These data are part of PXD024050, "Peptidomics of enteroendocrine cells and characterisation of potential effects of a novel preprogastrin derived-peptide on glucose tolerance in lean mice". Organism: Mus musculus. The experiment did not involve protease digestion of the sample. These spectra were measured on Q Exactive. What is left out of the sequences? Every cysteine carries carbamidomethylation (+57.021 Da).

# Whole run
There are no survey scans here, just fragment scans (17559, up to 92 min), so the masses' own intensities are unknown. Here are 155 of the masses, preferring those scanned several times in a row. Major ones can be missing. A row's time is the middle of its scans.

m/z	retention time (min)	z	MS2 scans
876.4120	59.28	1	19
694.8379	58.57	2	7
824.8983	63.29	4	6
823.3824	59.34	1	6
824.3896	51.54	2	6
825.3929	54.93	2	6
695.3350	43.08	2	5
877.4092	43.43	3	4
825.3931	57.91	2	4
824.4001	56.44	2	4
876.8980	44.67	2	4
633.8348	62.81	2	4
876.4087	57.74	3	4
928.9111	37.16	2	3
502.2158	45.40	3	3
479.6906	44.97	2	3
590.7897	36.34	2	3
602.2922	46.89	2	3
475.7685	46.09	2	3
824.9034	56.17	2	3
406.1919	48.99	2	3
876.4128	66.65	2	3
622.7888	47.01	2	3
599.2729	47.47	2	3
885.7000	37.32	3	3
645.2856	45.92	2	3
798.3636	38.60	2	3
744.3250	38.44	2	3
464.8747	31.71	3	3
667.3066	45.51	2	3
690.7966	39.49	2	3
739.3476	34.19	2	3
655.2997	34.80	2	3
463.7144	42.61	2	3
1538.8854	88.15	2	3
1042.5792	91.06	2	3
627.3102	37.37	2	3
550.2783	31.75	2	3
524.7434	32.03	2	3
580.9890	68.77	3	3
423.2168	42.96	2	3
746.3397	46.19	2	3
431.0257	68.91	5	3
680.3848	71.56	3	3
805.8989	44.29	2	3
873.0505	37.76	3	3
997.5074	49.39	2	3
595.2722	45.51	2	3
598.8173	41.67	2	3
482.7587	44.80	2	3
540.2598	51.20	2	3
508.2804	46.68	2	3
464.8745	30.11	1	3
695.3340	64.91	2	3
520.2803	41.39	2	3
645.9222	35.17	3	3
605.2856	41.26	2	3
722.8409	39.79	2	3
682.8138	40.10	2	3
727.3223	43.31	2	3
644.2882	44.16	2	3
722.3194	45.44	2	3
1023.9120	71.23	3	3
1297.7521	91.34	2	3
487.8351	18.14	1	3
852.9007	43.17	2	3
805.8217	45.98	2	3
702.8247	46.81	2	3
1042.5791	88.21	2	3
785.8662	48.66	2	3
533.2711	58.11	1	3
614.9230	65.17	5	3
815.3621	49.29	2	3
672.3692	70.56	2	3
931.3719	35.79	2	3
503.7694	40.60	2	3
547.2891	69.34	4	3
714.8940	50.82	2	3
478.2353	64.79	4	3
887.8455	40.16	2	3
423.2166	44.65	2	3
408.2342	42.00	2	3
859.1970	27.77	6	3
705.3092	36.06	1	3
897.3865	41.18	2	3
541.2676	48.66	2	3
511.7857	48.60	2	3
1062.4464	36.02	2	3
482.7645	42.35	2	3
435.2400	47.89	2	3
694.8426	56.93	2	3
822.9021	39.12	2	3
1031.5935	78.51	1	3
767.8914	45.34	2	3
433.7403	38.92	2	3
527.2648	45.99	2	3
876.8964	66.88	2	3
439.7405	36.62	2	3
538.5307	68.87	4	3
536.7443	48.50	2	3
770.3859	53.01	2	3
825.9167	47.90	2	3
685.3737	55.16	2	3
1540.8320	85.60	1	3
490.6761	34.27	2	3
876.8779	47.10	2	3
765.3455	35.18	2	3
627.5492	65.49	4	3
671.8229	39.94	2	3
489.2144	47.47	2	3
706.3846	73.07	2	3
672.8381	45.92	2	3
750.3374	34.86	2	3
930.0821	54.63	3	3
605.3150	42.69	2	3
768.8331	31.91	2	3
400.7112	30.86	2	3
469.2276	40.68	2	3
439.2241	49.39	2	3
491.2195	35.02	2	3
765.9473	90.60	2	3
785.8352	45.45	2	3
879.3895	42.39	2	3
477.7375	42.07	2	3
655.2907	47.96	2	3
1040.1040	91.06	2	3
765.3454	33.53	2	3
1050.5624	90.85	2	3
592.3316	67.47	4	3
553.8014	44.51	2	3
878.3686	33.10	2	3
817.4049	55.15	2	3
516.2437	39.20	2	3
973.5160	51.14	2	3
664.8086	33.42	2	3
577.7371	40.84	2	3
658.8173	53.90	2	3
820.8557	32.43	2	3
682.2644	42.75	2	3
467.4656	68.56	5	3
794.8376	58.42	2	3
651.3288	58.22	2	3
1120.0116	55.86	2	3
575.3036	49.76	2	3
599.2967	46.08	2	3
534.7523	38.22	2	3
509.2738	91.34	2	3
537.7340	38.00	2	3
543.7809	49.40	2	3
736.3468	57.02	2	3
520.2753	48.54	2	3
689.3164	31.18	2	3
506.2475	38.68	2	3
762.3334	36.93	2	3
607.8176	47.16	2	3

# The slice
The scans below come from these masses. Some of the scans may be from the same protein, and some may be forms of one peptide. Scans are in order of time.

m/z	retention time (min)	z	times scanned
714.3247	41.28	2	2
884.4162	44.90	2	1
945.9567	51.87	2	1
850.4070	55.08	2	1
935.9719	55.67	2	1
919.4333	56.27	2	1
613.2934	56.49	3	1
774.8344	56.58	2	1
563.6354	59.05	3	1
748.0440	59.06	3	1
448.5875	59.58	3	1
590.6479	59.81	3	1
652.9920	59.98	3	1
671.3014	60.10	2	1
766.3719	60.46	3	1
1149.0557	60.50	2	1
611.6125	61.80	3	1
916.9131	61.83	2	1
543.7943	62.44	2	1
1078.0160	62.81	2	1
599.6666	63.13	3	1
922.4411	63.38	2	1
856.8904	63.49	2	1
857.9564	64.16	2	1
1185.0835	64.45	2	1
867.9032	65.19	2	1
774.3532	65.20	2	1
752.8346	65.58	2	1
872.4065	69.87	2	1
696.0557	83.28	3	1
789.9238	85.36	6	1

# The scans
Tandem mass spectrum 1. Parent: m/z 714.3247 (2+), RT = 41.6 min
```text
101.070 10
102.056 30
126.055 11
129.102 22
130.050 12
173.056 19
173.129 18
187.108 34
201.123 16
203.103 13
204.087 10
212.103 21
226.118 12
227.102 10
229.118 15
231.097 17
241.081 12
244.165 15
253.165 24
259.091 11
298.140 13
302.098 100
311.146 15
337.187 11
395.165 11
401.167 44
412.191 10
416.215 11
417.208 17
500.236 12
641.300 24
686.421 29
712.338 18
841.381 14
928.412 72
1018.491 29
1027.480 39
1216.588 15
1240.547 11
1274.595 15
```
Peptide: DGEVVSEATQQQH
ID confidence: firm, 99%
Protein: Desmin (Des, P31001)
Fragment annotation: immonium Q at 101.070 | immonium E at 102.056 | b2+ at 173.056 | VS internal at 187.108 | EV-CO internal at 201.123 | EV internal at 229.118 | b3+ at 302.098 | y3-NH3+ at 395.165 | b4+ at 401.167 | y3+ at 412.191 | b5+ at 500.236 | y5+ at 641.300 | y6+ at 712.338 | y7+ at 841.381 | y8+ at 928.412 | y9+ at 1027.480

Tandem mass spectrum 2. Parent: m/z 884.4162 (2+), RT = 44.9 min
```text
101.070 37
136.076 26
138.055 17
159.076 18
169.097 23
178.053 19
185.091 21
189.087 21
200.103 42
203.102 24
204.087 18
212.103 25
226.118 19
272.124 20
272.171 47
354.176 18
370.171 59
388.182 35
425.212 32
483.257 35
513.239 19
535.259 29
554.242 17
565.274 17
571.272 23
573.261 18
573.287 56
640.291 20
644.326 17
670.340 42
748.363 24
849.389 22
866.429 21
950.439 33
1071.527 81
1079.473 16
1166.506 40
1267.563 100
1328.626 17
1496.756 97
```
Peptide: SAQTITSETTSTTTTTH
ID confidence: good, 90%
Protein: Band 4.1-like protein 3 (Epb41l3, Q9WV92)
Fragment annotation: immonium Q at 101.070 | b2+ at 159.076 | b4-H2O+ at 370.171 | b4+ at 388.182 | b5-H2O+ at 483.257 | y8+ at 849.389 | y9+ at 950.439 | y10+ at 1079.473 | y11+ at 1166.506 | y12+ at 1267.563

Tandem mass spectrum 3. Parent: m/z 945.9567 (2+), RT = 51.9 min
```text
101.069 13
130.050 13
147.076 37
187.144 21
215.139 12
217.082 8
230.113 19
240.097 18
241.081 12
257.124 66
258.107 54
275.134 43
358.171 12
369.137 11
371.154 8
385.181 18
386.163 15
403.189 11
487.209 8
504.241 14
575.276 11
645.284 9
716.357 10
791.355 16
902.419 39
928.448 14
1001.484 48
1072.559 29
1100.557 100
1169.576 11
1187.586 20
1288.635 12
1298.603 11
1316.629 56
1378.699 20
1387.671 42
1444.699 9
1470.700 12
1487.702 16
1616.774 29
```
Peptide: TIETRDGEVVSEATQQQ
ID confidence: firm, 99%
Protein: Desmin (Des, P31001)
Fragment annotation: y1-NH3+ at 130.050 | y1+ at 147.076 | a2+ at 187.144 | b2+ at 215.139 | SE internal at 217.082 | TQ internal at 230.113 | y2-H2O+ at 257.124 | y2-NH3+ at 258.107 | y2+ at 275.134 | TQQ internal at 358.171 | y3-H2O+ at 385.181 | y3-NH3+ at 386.163 | y3+ at 403.189 | y4-NH3+ at 487.209 | y4+ at 504.241 | y5+ at 575.276 | b6+ at 716.357 | y7+ at 791.355 | b8+ at 902.419 | b9+ at 1001.484 | a10+ at 1072.559 | b10+ at 1100.557 | b11-H2O+ at 1169.576 | b11+ at 1187.586 | a12+ at 1288.635 | b12+ at 1316.629 | b13+ at 1387.671 | b14-H2O+ at 1470.700 | b15+ at 1616.774

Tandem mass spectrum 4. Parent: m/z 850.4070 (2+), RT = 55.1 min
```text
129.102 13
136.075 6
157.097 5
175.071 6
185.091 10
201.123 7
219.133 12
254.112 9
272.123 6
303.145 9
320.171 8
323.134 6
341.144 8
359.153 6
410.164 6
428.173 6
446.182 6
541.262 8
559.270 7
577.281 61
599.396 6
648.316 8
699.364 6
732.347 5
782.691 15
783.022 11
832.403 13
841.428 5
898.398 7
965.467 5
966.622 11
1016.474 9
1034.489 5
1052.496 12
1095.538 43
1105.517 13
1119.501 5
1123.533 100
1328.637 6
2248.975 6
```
Peptide: YRPVSTSSSSAPSSSSL
ID confidence: good, 90%
Protein: Protein phosphatase 1 regulatory subunit 12A (Ppp1r12a, Q9DBR7)
Fragment annotation: immonium Y at 136.075 | PS-CO internal at 157.097 | SS internal at 175.071 | PS internal at 185.091 | y2-H2O+ at 201.123 | y2+ at 219.133 | PSS-H2O internal at 254.112 | PSS internal at 272.123 | b2-NH3+ at 303.145 | b2+ at 320.171 | PSSS internal at 359.153 | y6-H2O+ at 559.270 | y6+ at 577.281 | y7+ at 648.316 | b9+ at 965.467 | b10-H2O+ at 1034.489 | b10+ at 1052.496 | a11+ at 1095.538 | b11-H2O+ at 1105.517 | b11+ at 1123.533

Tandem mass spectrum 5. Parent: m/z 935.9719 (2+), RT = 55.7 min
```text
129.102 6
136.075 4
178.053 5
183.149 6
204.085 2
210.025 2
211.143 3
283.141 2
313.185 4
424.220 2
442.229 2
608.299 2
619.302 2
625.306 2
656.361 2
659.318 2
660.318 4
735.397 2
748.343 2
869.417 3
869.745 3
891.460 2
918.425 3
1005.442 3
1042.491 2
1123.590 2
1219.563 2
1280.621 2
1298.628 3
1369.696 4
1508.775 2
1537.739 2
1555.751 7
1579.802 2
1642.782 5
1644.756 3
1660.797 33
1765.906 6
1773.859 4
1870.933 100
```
Peptide: PLPSKETIEQEKQAGES
ID confidence: firm, 99%
Protein: Thymosin beta-4 (Tmsb4x, P20065)
Fragment annotation: a2+ at 183.149 | b2+ at 211.143 | PSK internal at 313.185 | PSKE internal at 442.229 | y6+ at 619.302 | PSKETI internal at 656.361 | b7-H2O+ at 735.397 | y7+ at 748.343 | y9+ at 1005.442 | b10+ at 1123.590 | y11+ at 1219.563 | b13+ at 1508.775 | b14+ at 1579.802 | y15-H2O+ at 1642.782 | y15+ at 1660.797 | b16+ at 1765.906 | y16+ at 1773.859 | parent+ at 1870.933

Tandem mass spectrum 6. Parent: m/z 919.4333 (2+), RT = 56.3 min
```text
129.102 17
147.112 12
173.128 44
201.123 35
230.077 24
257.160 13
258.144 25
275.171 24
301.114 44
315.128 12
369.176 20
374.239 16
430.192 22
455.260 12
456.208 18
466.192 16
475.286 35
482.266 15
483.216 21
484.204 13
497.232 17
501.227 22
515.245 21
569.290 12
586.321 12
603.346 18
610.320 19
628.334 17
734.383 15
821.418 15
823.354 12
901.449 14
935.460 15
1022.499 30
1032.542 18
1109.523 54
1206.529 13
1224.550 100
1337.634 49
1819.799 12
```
Peptide: SLNDALDSSNSMQTVQK
ID confidence: firm, 99%
Protein: Keratin, type I cytoskeletal 18 (Krt18, P05784) (or a close relative)
Fragment annotation: y1-H2O+ at 129.102 | y1+ at 147.112 | a2+ at 173.128 | b2+ at 201.123 | ND internal at 230.077 | y2-H2O+ at 257.160 | y2-NH3+ at 258.144 | y2+ at 275.171 | NDA internal at 301.114 | y3+ at 374.239 | b4+ at 430.192 | y4+ at 475.286 | b5-H2O+ at 483.216 | b5-NH3+ at 484.204 | b5+ at 501.227 | y5-NH3+ at 586.321 | y5+ at 603.346 | y6+ at 734.383 | y7+ at 821.418 | y8+ at 935.460 | y9+ at 1022.499 | y10+ at 1109.523 | y11-H2O+ at 1206.529 | y11+ at 1224.550 | y12+ at 1337.634

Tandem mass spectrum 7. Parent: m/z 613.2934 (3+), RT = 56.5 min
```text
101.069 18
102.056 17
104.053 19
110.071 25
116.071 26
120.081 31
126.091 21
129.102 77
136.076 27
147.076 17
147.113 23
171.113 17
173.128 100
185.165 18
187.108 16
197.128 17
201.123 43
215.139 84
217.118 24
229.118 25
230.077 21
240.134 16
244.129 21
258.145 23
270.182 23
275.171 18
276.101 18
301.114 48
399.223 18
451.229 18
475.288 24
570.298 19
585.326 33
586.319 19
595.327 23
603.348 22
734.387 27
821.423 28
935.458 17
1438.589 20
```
Same neutral mass as scan 6, at another charge and at about the same time. Shared peaks include scan 6's b2+, y1+, y2+, y4+, y5+, y6+, y7+ and y8+.
Peptide: SLNDALDSSNSMQTVQK
ID confidence: firm, 99%
Protein: Keratin, type I cytoskeletal 18 (Krt18, P05784) (or a close relative)
Fragment annotation: immonium M at 104.053 | y1-H2O+ at 129.102 | y1+ at 147.113 | a2+ at 173.128 | b2+ at 201.123 | y2-NH3+ at 258.145 | y2+ at 275.171 | NDA internal at 301.114 | y4+ at 475.288 | y5-H2O+ at 585.326 | y5-NH3+ at 586.319 | y5+ at 603.348 | y6+ at 734.387 | y7+ at 821.423 | y8+ at 935.458

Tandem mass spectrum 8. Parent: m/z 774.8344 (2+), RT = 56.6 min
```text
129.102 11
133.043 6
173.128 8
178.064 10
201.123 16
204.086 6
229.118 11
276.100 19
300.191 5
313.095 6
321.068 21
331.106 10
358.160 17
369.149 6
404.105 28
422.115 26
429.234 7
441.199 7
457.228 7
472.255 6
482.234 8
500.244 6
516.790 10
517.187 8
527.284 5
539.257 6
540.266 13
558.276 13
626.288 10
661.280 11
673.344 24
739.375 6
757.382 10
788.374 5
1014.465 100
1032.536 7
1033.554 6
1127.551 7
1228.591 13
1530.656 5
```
Peptide: CCTLPEDQRLPC
ID confidence: firm, 99%
Protein: Albumin (Alb, P07724)
Fragment annotation: a1+ at 133.043 | y2+ at 276.100 | b2+ at 321.068 | b3-H2O+ at 404.105 | b3+ at 422.115 | b4-H2O+ at 517.187 | PEDQR internal at 626.288 | y5+ at 673.344 | PEDQRL internal at 739.375 | y6+ at 788.374 | y8+ at 1014.465 | y9+ at 1127.551 | y10+ at 1228.591

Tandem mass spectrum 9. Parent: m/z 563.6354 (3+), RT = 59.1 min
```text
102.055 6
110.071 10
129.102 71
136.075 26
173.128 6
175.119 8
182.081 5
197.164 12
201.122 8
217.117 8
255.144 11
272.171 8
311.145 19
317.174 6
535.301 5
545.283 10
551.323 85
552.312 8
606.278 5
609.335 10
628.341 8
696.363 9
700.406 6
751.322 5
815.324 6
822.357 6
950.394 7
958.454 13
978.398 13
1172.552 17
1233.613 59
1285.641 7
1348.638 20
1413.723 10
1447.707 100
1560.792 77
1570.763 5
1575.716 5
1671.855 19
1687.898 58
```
Peptide: KIVDGRVVSETNDTR
ID confidence: firm, 99%
Protein: Keratin, type I cytoskeletal 18 (Krt18, P05784) (or a close relative)
Fragment annotation: immonium E at 102.055 | y1+ at 175.119 | y5+ at 606.278 | y7+ at 822.357 | y11+ at 1233.613 | y12+ at 1348.638 | b13+ at 1413.723 | y13+ at 1447.707 | y14+ at 1560.792
Apparently also in the isolation window: ISKQEYDESGPSIVH (3+, m/z 563.61): b2+ at 201.122 | y2+ at 255.144 | y5+ at 552.312 | y6+ at 609.335 | y7+ at 696.363 | y14+ at 1575.716

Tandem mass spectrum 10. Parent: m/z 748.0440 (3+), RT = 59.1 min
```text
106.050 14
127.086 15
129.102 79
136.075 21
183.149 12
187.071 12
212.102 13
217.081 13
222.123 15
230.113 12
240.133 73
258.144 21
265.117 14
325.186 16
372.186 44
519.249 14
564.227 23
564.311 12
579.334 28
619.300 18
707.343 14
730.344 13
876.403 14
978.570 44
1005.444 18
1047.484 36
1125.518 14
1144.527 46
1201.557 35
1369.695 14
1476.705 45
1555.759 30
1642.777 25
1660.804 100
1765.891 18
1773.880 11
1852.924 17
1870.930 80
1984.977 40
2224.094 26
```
Compared with scan 5, the neutral mass is about 371.18 Da heavier. Shared peaks include that scan's y6+, y9+, y15+ and y16+.
Peptide: EKNPLPSKETIEQEKQAGES
ID confidence: good, 90%
Protein: Thymosin beta-4 (Tmsb4x, P20065)
Fragment annotation: y1+ at 106.050 | GE internal at 187.071 | NP internal at 212.102 | y2-H2O+ at 217.081 | b2-H2O+ at 240.133 | b2+ at 258.144 | NPL internal at 325.186 | b3+ at 372.186 | b5-H2O+ at 564.311 | y6+ at 619.300 | y8+ at 876.403 | y9+ at 1005.444 | y11-H2O+ at 1201.557 | y13+ at 1476.705 | y15-H2O+ at 1642.777 | y15+ at 1660.804 | y16+ at 1773.880 | y17-H2O+ at 1852.924 | y17+ at 1870.930 | y18+ at 1984.977

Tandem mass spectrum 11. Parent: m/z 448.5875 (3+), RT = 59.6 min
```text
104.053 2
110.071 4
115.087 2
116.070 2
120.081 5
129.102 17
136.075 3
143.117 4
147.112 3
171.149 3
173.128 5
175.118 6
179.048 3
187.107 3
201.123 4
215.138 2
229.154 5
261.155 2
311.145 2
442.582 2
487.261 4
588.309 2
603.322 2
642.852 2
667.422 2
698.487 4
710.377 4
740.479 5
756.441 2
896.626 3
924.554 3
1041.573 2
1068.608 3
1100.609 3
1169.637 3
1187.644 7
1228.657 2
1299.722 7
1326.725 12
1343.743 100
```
Peptide: RSLGSVRTPSQR
ID confidence: good, 90%
Protein: Keratin, type I cytoskeletal 18 (Krt18, P05784) (or a close relative)
Fragment annotation: y1+ at 175.118 | parent-H2O+++ at 442.582 | y4+ at 487.261 | y5+ at 588.309 | b7+ at 756.441 | b10+ at 1041.573 | y10+ at 1100.609 | b11+ at 1169.637 | y11+ at 1187.644 | parent+ at 1343.743

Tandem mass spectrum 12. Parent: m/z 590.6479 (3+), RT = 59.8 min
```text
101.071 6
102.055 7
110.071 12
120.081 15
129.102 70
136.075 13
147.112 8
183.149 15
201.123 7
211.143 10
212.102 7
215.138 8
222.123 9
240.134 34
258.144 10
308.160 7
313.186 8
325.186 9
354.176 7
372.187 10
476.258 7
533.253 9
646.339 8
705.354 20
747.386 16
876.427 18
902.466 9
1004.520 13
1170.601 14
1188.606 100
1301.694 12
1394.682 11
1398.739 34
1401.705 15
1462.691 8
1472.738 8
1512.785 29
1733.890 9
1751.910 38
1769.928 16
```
Against scan 10, this peptide measures about 472.19 Da lighter. Shared peaks include scan 10's b2+ and b3+. Shifted by that mass: that scan's y6+ to 147.112 (y1+ here), y9+ to 533.253 (y4+ here), y13+ to 1004.520 (y8+ here), y15+ to 1188.606 (y10+ here), y16+ to 1301.694 (y11+ here).
Peptide: EKNPLPSKETIEQEK
ID confidence: firm, 99%
Protein: Thymosin beta-4 (Tmsb4x, P20065)
Fragment annotation: immonium Q at 101.071 | a1+ at 102.055 | y1-H2O+ at 129.102 | y1+ at 147.112 | PL-CO internal at 183.149 | PL internal at 211.143 | NP internal at 212.102 | TI internal at 215.138 | b2-H2O+ at 240.134 | b2+ at 258.144 | PSK internal at 313.186 | NPL internal at 325.186 | b3-H2O+ at 354.176 | b3+ at 372.187 | y4+ at 533.253 | y5+ at 646.339 | y6+ at 747.386 | y7+ at 876.427 | y8+ at 1004.520 | y10-H2O+ at 1170.601 | y10+ at 1188.606 | y11+ at 1301.694 | y12+ at 1398.739 | y13+ at 1512.785 | parent+ at 1769.928

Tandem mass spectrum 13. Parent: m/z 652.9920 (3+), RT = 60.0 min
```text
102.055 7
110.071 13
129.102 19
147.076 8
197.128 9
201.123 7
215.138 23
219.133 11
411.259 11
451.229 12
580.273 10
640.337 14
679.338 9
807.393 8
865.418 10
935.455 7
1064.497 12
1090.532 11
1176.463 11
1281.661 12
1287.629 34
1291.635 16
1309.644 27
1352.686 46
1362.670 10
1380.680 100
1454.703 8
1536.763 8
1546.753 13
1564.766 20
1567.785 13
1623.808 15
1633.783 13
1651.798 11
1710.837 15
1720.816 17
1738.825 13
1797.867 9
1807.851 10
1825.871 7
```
Compared with scan 4, the neutral mass is about 257.15 Da heavier. The peaks in common include scan 4's y2+. Shifted by that mass: that scan's b10+ to 1309.644 (b12+ here), b11+ to 1380.680 (b13+ here).
Peptide: TRYRPVSTSSSSAPSSSSL
ID confidence: good, 90%
Protein: Protein phosphatase 1 regulatory subunit 12A (Ppp1r12a, Q9DBR7)
Fragment annotation: PV internal at 197.128 | y2-H2O+ at 201.123 | y2+ at 219.133 | b12-H2O+ at 1291.635 | b12+ at 1309.644 | a13+ at 1352.686 | b13-H2O+ at 1362.670 | b13+ at 1380.680 | a15+ at 1536.763 | b15-H2O+ at 1546.753 | b15+ at 1564.766 | a16+ at 1623.808 | b16-H2O+ at 1633.783 | b16+ at 1651.798 | a17+ at 1710.837 | b17-H2O+ at 1720.816 | b17+ at 1738.825 | a18+ at 1797.867 | b18-H2O+ at 1807.851 | b18+ at 1825.871

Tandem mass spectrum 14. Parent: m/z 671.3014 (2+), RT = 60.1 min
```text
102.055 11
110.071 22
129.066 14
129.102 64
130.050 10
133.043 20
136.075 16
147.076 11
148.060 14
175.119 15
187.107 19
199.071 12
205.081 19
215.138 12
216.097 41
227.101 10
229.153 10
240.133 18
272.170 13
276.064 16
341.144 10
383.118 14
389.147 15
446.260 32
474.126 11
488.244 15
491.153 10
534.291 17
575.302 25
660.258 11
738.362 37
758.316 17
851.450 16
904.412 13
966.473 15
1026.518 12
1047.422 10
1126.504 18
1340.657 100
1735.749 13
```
Peptide: TNCDLYEKLGE
ID confidence: firm, 99%
Protein: Albumin (Alb, P07724)
Fragment annotation: immonium E at 102.055 | y1-H2O+ at 130.050 | immonium C(cam) at 133.043 | immonium Y at 136.075 | y1+ at 148.060 | b2-NH3+ at 199.071 | y2+ at 205.081 | b2+ at 216.097 | CDL internal at 389.147 | y4+ at 446.260 | b4-NH3+ at 474.126 | b4+ at 491.153 | LYEK internal at 534.291 | y5+ at 575.302 | y6+ at 738.362 | y7+ at 851.450 | y8+ at 966.473 | y9+ at 1126.504

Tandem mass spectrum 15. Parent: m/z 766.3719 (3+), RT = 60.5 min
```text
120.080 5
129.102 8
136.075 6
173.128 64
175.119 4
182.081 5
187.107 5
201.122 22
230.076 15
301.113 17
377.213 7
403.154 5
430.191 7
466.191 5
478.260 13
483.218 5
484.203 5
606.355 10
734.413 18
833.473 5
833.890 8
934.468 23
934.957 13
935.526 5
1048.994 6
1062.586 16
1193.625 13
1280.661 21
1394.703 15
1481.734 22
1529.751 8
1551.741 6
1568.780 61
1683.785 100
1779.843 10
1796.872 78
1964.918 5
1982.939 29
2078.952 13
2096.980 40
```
Against scan 7, the neutral mass is about 459.24 Da heavier. The peaks in common include that scan's b2+. Moved by the same mass: that scan's y1+ to 606.355 (y5+ here), y2+ to 734.413 (y6+ here), y5+ to 1062.586 (y9+ here), y6+ to 1193.625 (y10+ here), y7+ to 1280.661 (y11+ here).
Peptide: SLNDALDSSNSMQTVQKTTTR
ID confidence: firm, 99%
Protein: Keratin, type I cytoskeletal 18 (Krt18, P05784) (or a close relative)
Fragment annotation: a2+ at 173.128 | y1+ at 175.119 | b2+ at 201.122 | ND internal at 230.076 | NDA internal at 301.113 | y3+ at 377.213 | b4+ at 430.191 | y4+ at 478.260 | b5-H2O+ at 483.218 | b5-NH3+ at 484.203 | y5+ at 606.355 | y6+ at 734.413 | y15-NH3++ at 833.890 | y17++ at 934.468 | y19++ at 1048.994 | y9+ at 1062.586 | y10+ at 1193.625 | y11+ at 1280.661 | y12+ at 1394.703 | y13+ at 1481.734 | y14-NH3+ at 1551.741 | y15+ at 1683.785 | y16-NH3+ at 1779.843 | y16+ at 1796.872 | y18-H2O+ at 1964.918 | y18+ at 1982.939 | y19+ at 2096.980

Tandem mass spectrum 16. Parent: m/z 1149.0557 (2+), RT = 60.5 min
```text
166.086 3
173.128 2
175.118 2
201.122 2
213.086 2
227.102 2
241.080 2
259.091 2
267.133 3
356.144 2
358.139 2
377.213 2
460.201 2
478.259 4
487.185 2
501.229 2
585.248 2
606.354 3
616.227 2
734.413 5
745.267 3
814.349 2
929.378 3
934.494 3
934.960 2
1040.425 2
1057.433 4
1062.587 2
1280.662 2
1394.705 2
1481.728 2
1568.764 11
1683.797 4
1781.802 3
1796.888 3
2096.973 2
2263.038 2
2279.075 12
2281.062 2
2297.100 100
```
The same neutral mass as scan 15, at another charge and at about the same time. Recurring here: scan 15's y6+, y9+, y11+, y12+, y13+, y15+, y16+ and y19+.
Peptide: SLNDALDSSNSMQTVQKTTTR
ID confidence: firm, 99%
Protein: Keratin, type I cytoskeletal 18 (Krt18, P05784) (or a close relative)
Fragment annotation: a2+ at 173.128 | y1+ at 175.118 | b2+ at 201.122 | y3+ at 377.213 | y4+ at 478.259 | b5+ at 501.229 | y5+ at 606.354 | y6+ at 734.413 | y9+ at 1062.587 | y11+ at 1280.662 | y12+ at 1394.705 | y13+ at 1481.728 | y14+ at 1568.764 | y15+ at 1683.797 | y16+ at 1796.888 | y19+ at 2096.973 | parent+ at 2297.100

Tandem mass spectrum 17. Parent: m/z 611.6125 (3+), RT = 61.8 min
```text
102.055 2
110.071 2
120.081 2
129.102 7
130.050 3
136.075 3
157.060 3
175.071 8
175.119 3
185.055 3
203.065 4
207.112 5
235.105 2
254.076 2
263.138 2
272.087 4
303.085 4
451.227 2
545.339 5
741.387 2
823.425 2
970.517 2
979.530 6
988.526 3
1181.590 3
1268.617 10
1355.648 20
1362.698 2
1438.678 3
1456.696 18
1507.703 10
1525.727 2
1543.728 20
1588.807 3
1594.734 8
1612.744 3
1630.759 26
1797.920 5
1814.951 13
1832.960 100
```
Peptide: DSSSTSSSDRYDSLLGR
ID confidence: firm, 99%
Protein: Protein phosphatase 1 regulatory subunit 12A (Ppp1r12a, Q9DBR7)
Fragment annotation: immonium Y at 136.075 | a2+ at 175.071 | y1+ at 175.119 | b2-H2O+ at 185.055 | b2+ at 203.065 | b3-H2O+ at 272.087 | y5+ at 545.339 | y7+ at 823.425 | y8+ at 979.530 | y10+ at 1181.590 | y11+ at 1268.617 | y12+ at 1355.648 | y13-H2O+ at 1438.678 | y13+ at 1456.696 | y14-H2O+ at 1525.727 | y14+ at 1543.728 | y15-H2O+ at 1612.744 | y15+ at 1630.759

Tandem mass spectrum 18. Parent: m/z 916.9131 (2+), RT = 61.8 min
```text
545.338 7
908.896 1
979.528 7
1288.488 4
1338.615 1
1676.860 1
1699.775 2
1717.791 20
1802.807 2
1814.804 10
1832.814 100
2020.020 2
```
Peptide: DSSSTSSSDRYDSLLGR
ID confidence: tentative, 60%
Protein: Protein phosphatase 1 regulatory subunit 12A (Ppp1r12a, Q9DBR7), if the peptide is right
Fragment annotation: y5+ at 545.338 | y8+ at 979.528 | b12+ at 1288.488 | y12-NH3+ at 1338.615 | y16-H2O+ at 1699.775 | y16+ at 1717.791 | parent+ at 1832.814

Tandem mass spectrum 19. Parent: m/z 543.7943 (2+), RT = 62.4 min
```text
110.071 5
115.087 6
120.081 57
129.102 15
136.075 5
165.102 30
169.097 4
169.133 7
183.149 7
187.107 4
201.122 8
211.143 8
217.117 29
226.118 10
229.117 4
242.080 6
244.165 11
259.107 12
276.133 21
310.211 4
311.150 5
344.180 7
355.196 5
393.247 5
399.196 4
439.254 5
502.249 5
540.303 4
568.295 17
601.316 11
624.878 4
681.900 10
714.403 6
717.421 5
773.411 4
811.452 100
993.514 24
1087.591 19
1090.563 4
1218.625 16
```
Peptide: FQPLVEEPK
ID confidence: firm, 98%
Protein: Albumin (Alb, P07724)
Fragment annotation: immonium F at 120.081 | y1-H2O+ at 129.102 | PL-CO internal at 183.149 | VE-CO internal at 201.122 | PL internal at 211.143 | QP internal at 226.118 | VE internal at 229.117 | y2+ at 244.165 | b2-NH3+ at 259.107 | b2+ at 276.133 | PLV internal at 310.211 | y3-H2O+ at 355.196 | PLVE internal at 439.254 | y4+ at 502.249 | PLVEE internal at 568.295 | y5+ at 601.316 | y6+ at 714.403 | y7+ at 811.452

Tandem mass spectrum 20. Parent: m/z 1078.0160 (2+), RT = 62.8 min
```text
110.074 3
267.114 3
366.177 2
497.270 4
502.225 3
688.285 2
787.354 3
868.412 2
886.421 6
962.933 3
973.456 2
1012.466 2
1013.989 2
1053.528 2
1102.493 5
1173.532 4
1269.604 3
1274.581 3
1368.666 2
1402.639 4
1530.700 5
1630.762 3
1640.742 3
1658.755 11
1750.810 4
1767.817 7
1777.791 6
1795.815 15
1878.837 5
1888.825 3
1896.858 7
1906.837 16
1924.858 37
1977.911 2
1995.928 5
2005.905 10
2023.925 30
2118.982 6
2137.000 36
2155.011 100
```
Peptide: ETRDGEVVSEATQQQHEVL
ID confidence: firm, 99%
Protein: Desmin (Des, P31001)
Fragment annotation: HEV internal at 366.177 | y4+ at 497.270 | b4+ at 502.225 | b6+ at 688.285 | b7+ at 787.354 | b8-H2O+ at 868.412 | b8+ at 886.421 | b17++ at 962.933 | b9+ at 973.456 | b18++ at 1012.466 | y9+ at 1053.528 | b10+ at 1102.493 | b11+ at 1173.532 | y11+ at 1269.604 | b12+ at 1274.581 | y12+ at 1368.666 | b13+ at 1402.639 | b14+ at 1530.700 | a15+ at 1630.762 | b15-H2O+ at 1640.742 | b15+ at 1658.755 | y16-H2O+ at 1750.810 | a16+ at 1767.817 | b16-H2O+ at 1777.791 | b16+ at 1795.815 | a17+ at 1896.858 | b17-H2O+ at 1906.837 | b17+ at 1924.858 | a18+ at 1995.928 | b18-H2O+ at 2005.905 | b18+ at 2023.925 | parent+ at 2155.011

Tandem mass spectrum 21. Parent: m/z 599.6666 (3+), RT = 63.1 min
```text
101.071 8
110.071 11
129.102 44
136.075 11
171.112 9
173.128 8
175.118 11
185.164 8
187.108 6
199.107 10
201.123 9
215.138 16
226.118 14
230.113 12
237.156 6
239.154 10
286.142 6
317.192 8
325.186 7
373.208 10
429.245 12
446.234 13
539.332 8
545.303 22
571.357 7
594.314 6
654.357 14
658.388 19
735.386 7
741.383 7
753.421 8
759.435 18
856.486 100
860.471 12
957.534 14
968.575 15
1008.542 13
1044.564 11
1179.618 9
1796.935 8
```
Peptide: TQKAPQVSTPTLVEAAR
ID confidence: firm, 99%
Protein: Albumin (Alb, P07724)
Fragment annotation: immonium Q at 101.071 | TP-CO internal at 171.112 | y1+ at 175.118 | VS internal at 187.108 | TP internal at 199.107 | TL internal at 215.138 | PQ internal at 226.118 | b2+ at 230.113 | y3+ at 317.192 | PQV internal at 325.186 | b4+ at 429.245 | y4+ at 446.234 | y5+ at 545.303 | b6+ at 654.357 | y6+ at 658.388 | b7+ at 753.421 | y7+ at 759.435 | y8+ at 856.486 | y9+ at 957.534 | y10+ at 1044.564

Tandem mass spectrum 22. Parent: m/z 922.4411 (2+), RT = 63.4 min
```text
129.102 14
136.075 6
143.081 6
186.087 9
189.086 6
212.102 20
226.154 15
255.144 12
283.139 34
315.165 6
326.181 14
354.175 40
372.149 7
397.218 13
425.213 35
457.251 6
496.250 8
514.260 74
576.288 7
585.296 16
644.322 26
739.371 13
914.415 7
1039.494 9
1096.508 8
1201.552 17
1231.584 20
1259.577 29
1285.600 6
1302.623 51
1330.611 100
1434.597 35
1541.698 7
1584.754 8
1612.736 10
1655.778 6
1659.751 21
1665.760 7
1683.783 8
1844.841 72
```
Peptide: GAPLREDWNGYAPGGAAAA
ID confidence: good, 90%
Protein: Homeobox protein CDX-2 (Cdx2, P43241)
Fragment annotation: immonium Y at 136.075 | y2-H2O+ at 143.081 | GGA internal at 186.087 | PGG internal at 212.102 | APGG internal at 283.139 | PGGAA internal at 354.175 | PGGAAA internal at 425.213 | y7+ at 514.260 | y8+ at 585.296 | b7+ at 739.371 | b9+ at 1039.494 | b10+ at 1096.508 | a11+ at 1231.584 | b11+ at 1259.577 | a12+ at 1302.623 | b12+ at 1330.611 | b15+ at 1541.698 | a16+ at 1584.754 | b16+ at 1612.736 | a17+ at 1655.778 | b17-H2O+ at 1665.760 | b17+ at 1683.783

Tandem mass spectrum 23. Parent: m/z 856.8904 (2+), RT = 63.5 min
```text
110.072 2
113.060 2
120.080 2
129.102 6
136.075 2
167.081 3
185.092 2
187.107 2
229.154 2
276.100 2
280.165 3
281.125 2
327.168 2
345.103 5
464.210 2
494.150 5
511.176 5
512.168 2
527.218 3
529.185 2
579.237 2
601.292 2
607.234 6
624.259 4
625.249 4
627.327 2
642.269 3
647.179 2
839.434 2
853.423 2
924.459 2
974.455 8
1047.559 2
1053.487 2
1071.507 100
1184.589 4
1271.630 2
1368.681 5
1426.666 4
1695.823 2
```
Peptide: DDNPSLPPFERPEAE
ID confidence: good, 90%
Protein: Albumin (Alb, P07724)
Fragment annotation: immonium F at 120.080 | PS-H2O internal at 167.081 | PS internal at 185.092 | b3+ at 345.103 | b5-H2O+ at 511.176 | b5+ at 529.185 | y5+ at 601.292 | b6-H2O+ at 624.259 | b6-NH3+ at 625.249 | PPFER internal at 627.327 | b6+ at 642.269 | y8+ at 974.455 | y9-H2O+ at 1053.487 | y9+ at 1071.507 | y10+ at 1184.589 | y11+ at 1271.630 | y12+ at 1368.681

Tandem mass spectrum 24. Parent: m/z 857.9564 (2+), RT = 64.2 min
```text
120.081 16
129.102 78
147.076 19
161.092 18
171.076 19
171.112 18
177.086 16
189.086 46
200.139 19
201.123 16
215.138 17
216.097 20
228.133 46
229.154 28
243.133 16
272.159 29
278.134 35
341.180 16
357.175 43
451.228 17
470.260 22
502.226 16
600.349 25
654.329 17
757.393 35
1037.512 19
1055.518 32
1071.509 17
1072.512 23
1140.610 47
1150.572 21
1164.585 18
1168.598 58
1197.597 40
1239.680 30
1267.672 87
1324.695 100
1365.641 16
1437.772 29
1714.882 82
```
Peptide: ASSQLNRPNSLVGITSA
ID confidence: good, 90%
Protein: Protein phosphatase 1 regulatory subunit 12A (Ppp1r12a, Q9DBR7)
Fragment annotation: y2+ at 177.086 | GIT internal at 272.159 | y3+ at 278.134 | b7+ at 757.393 | b10-H2O+ at 1037.512 | b10+ at 1055.518 | a11+ at 1140.610 | b11+ at 1168.598 | a12+ at 1239.680 | b12+ at 1267.672 | b13+ at 1324.695 | b14+ at 1437.772

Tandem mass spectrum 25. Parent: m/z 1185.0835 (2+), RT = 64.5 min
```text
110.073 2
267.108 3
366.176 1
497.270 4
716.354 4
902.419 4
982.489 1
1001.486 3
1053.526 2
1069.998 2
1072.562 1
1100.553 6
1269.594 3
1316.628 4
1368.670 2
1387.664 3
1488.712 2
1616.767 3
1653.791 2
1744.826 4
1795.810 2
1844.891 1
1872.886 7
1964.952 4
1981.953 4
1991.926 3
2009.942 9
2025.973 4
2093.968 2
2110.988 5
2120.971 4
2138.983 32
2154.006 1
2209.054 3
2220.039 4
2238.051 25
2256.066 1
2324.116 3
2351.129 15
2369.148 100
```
Against scan 20, the neutral mass is about 214.13 Da heavier. Shared peaks include scan 20's y4+, y9+, y11+ and y12+. Moved by the same mass: scan 20's b4+ to 716.354 (b6+ here), b6+ to 902.419 (b8+ here), b7+ to 1001.486 (b9+ here), b8+ to 1100.553 (b10+ here), b10+ to 1316.628 (b12+ here).
Peptide: TIETRDGEVVSEATQQQHEVL
ID confidence: firm, 99%
Protein: Desmin (Des, P31001)
Fragment annotation: immonium H at 110.073 | HE internal at 267.108 | HEV internal at 366.176 | y4+ at 497.270 | b6+ at 716.354 | b8+ at 902.419 | y8+ at 982.489 | b9+ at 1001.486 | y9+ at 1053.526 | b19++ at 1069.998 | a10+ at 1072.562 | b10+ at 1100.553 | y11+ at 1269.594 | b12+ at 1316.628 | y12+ at 1368.670 | b13+ at 1387.664 | b14+ at 1488.712 | b15+ at 1616.767 | y15+ at 1653.791 | b16+ at 1744.826 | a17+ at 1844.891 | b17+ at 1872.886 | a18+ at 1981.953 | b18-H2O+ at 1991.926 | b18+ at 2009.942 | y18+ at 2025.973 | a19+ at 2110.988 | b19-H2O+ at 2120.971 | b19+ at 2138.983 | b20-H2O+ at 2220.039 | b20+ at 2238.051 | parent+ at 2369.148

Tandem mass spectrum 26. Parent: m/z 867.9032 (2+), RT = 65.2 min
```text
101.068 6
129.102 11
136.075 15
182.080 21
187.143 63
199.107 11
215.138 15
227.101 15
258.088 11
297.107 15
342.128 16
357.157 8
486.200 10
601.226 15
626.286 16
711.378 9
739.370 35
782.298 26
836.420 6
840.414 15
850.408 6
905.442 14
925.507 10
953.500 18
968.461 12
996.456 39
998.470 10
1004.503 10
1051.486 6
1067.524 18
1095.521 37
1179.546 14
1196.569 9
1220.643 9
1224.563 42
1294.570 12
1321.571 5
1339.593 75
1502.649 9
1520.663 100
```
Peptide: TLPEDQRLPCVEDY
ID confidence: firm, 99%
Protein: Albumin (Alb, P07724)
Fragment annotation: immonium Y at 136.075 | y1+ at 182.080 | a2+ at 187.143 | PE-CO internal at 199.107 | b2+ at 215.138 | PE internal at 227.101 | PC internal at 258.088 | y2+ at 297.107 | PED internal at 342.128 | PCV internal at 357.157 | PCVE internal at 486.200 | PCVED internal at 601.226 | PEDQR internal at 626.286 | PEDQRL internal at 739.370 | y6+ at 782.298 | b7+ at 840.414 | a8+ at 925.507 | b8+ at 953.500 | y8+ at 1051.486 | y9+ at 1179.546 | y10+ at 1294.570 | y12-H2O+ at 1502.649 | y12+ at 1520.663

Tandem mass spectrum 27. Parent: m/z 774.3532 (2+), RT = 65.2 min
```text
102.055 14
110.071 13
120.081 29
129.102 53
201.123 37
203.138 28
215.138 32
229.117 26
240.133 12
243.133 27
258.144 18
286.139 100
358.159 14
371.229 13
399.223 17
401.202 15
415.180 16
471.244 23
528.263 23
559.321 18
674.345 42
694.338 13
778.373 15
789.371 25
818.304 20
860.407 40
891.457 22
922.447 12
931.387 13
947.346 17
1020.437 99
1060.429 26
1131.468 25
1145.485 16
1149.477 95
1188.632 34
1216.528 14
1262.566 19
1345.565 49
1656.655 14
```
Peptide: GDLLECADDRAELA
ID confidence: firm, 99%
Protein: Albumin (Alb, P07724)
Fragment annotation: immonium E at 102.055 | DL-CO internal at 201.123 | y2+ at 203.138 | LE-CO internal at 215.138 | DL internal at 229.117 | LE internal at 243.133 | a3+ at 258.144 | b3+ at 286.139 | a4+ at 371.229 | b4+ at 399.223 | DLLE internal at 471.244 | b5+ at 528.263 | y5+ at 559.321 | y6+ at 674.345 | y7+ at 789.371 | y8+ at 860.407 | y9+ at 1020.437 | y10-H2O+ at 1131.468 | b10+ at 1145.485 | y10+ at 1149.477 | b11+ at 1216.528 | y11+ at 1262.566 | b12+ at 1345.565

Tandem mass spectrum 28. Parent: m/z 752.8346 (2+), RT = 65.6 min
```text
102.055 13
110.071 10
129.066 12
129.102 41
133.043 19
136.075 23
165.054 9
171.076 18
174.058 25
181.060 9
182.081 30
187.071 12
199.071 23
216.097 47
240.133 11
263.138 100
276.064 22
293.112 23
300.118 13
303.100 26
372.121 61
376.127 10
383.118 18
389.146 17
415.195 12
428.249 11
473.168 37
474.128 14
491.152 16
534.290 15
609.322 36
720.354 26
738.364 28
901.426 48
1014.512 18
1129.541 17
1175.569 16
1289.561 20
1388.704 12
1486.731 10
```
Relative to scan 14, the neutral mass is about 163.07 Da heavier. Recurring here: that scan's b2+ and b4+. Moved by the same mass: that scan's y4+ to 609.322 (y5+ here), y5+ to 738.364 (y6+ here), y6+ to 901.426 (y7+ here), y7+ to 1014.512 (y8+ here), y8+ to 1129.541 (y9+ here).
Peptide: TNCDLYEKLGEY
ID confidence: firm, 99%
Protein: Albumin (Alb, P07724)
Fragment annotation: immonium E at 102.055 | immonium C(cam) at 133.043 | immonium Y at 136.075 | y1+ at 182.081 | GE internal at 187.071 | b2-NH3+ at 199.071 | b2+ at 216.097 | CD internal at 276.064 | y2-H2O+ at 293.112 | b3+ at 376.127 | CDL internal at 389.146 | EKLG internal at 428.249 | b4-NH3+ at 474.128 | b4+ at 491.152 | LYEK internal at 534.290 | y5+ at 609.322 | y6-H2O+ at 720.354 | y6+ at 738.364 | y7+ at 901.426 | y8+ at 1014.512 | y9+ at 1129.541 | y10+ at 1289.561

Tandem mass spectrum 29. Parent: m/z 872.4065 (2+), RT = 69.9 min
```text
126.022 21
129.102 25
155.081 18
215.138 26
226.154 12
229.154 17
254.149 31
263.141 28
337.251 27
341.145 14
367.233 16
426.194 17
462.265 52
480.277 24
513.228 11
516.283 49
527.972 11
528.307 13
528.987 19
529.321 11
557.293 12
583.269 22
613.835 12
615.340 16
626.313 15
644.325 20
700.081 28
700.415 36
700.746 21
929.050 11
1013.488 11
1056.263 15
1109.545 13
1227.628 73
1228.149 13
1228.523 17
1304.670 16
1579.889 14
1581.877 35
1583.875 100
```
Peptide: ESSQVDPGADLEPGVLM
ID confidence: tentative, 60%
Protein: Band 4.1-like protein 3 (Epb41l3, Q9WV92), if the peptide is right
Fragment annotation: y2+ at 263.141 | b5-H2O+ at 513.228 | y5+ at 516.283 | b12+ at 1228.523

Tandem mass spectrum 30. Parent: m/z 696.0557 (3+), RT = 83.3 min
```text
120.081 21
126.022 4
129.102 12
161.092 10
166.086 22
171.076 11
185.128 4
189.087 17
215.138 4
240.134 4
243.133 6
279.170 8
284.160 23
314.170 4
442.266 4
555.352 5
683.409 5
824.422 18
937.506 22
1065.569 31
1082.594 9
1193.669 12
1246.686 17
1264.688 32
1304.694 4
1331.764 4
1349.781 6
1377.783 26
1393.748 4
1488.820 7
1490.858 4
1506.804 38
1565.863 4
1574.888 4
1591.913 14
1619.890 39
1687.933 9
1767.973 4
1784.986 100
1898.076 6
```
Peptide: TSLPAERIQEIQKAIELF
ID confidence: good, 90%
Protein: Glycylpeptide N-tetradecanoyltransferase 1 (Nmt1, O70310)
Fragment annotation: immonium F at 120.081 | a2+ at 161.092 | y1+ at 166.086 | b2-H2O+ at 171.076 | AI internal at 185.128 | b2+ at 189.087 | EI-CO internal at 215.138 | EI internal at 243.133 | y2+ at 279.170 | b3-H2O+ at 284.160 | AIE internal at 314.170 | KAIE internal at 442.266 | y11+ at 1331.764 | b14+ at 1565.863 | y14+ at 1687.933 | y15-NH3+ at 1767.973 | y15+ at 1784.986 | y16+ at 1898.076

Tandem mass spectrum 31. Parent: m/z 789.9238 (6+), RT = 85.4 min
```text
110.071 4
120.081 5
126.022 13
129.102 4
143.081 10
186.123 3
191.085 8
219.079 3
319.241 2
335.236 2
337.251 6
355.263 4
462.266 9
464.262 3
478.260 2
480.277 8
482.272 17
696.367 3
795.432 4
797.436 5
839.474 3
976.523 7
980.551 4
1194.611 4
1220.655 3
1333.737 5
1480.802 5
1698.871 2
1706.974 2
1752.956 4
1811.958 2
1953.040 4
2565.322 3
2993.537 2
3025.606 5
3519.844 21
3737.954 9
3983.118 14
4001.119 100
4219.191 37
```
Peptide: no confident match

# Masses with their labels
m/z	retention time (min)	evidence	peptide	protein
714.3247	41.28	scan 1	DGEVVSEATQQQH	Des
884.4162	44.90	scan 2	SAQTITSETTSTTTTTH	Epb41l3
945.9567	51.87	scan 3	TIETRDGEVVSEATQQQ	Des
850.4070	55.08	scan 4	YRPVSTSSSSAPSSSSL	Ppp1r12a
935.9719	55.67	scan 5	PLPSKETIEQEKQAGES	Tmsb4x
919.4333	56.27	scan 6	SLNDALDSSNSMQTVQK	Krt18 (or a close relative)
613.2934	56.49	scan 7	SLNDALDSSNSMQTVQK	Krt18 (or a close relative)
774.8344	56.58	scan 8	CCTLPEDQRLPC	Alb
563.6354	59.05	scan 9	KIVDGRVVSETNDTR	Krt18 (or a close relative)
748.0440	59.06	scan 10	EKNPLPSKETIEQEKQAGES	Tmsb4x
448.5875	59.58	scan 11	RSLGSVRTPSQR	Krt18 (or a close relative)
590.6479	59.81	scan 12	EKNPLPSKETIEQEK	Tmsb4x
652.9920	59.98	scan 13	TRYRPVSTSSSSAPSSSSL	Ppp1r12a
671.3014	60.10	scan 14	TNCDLYEKLGE	Alb
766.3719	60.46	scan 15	SLNDALDSSNSMQTVQKTTTR	Krt18 (or a close relative)
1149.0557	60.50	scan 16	SLNDALDSSNSMQTVQKTTTR	Krt18 (or a close relative)
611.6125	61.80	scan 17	DSSSTSSSDRYDSLLGR	Ppp1r12a
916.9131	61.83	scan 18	DSSSTSSSDRYDSLLGR (uncertain)	Ppp1r12a, if the peptide is right
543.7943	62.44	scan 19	FQPLVEEPK	Alb
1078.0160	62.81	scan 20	ETRDGEVVSEATQQQHEVL	Des
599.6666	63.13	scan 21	TQKAPQVSTPTLVEAAR	Alb
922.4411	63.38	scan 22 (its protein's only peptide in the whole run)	GAPLREDWNGYAPGGAAAA	Cdx2 (rests on one peptide)
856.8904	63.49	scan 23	DDNPSLPPFERPEAE	Alb
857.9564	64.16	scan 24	ASSQLNRPNSLVGITSA	Ppp1r12a
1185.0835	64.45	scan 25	TIETRDGEVVSEATQQQHEVL	Des
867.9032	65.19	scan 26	TLPEDQRLPCVEDY	Alb
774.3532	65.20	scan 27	GDLLECADDRAELA	Alb
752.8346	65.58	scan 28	TNCDLYEKLGEY	Alb
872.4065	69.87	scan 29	ESSQVDPGADLEPGVLM (uncertain)	Epb41l3, if the peptide is right
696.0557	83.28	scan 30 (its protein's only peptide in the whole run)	TSLPAERIQEIQKAIELF	Nmt1 (rests on one peptide)
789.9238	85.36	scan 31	no label	-

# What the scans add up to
- Scans 1, 3, 20 and 25: 4 peptides of Desmin (Des, P31001). These scans cover residues 449-469 of its 469 residues.
- Scans 4, 13, 17 and 24: 4 peptides of Protein phosphatase 1 regulatory subunit 12A (Ppp1r12a, Q9DBR7). These scans cover residues 765-783, 792-808 and 890-906 of its 1029 residues. Scan 18 may belong here too.
- Scans 5, 10 and 12: 3 peptides of Thymosin beta-4 (Tmsb4x, P20065). These scans cover residues 31-50 of its 50 residues.
- Scans 6, 7, 9, 11, 15 and 16: 4 peptides of Keratin, type I cytoskeletal 18 (Krt18, P05784). These scans cover residues 15-26 and 384-419 of its 423 residues.
- Scans 8, 14, 19, 21, 23, 26, 27 and 28: 8 peptides of Albumin (Alb, P07724). These scans cover residues 131-145, 272-285, 401-409, 414-425, 436-452 and 461-476 of its 608 residues.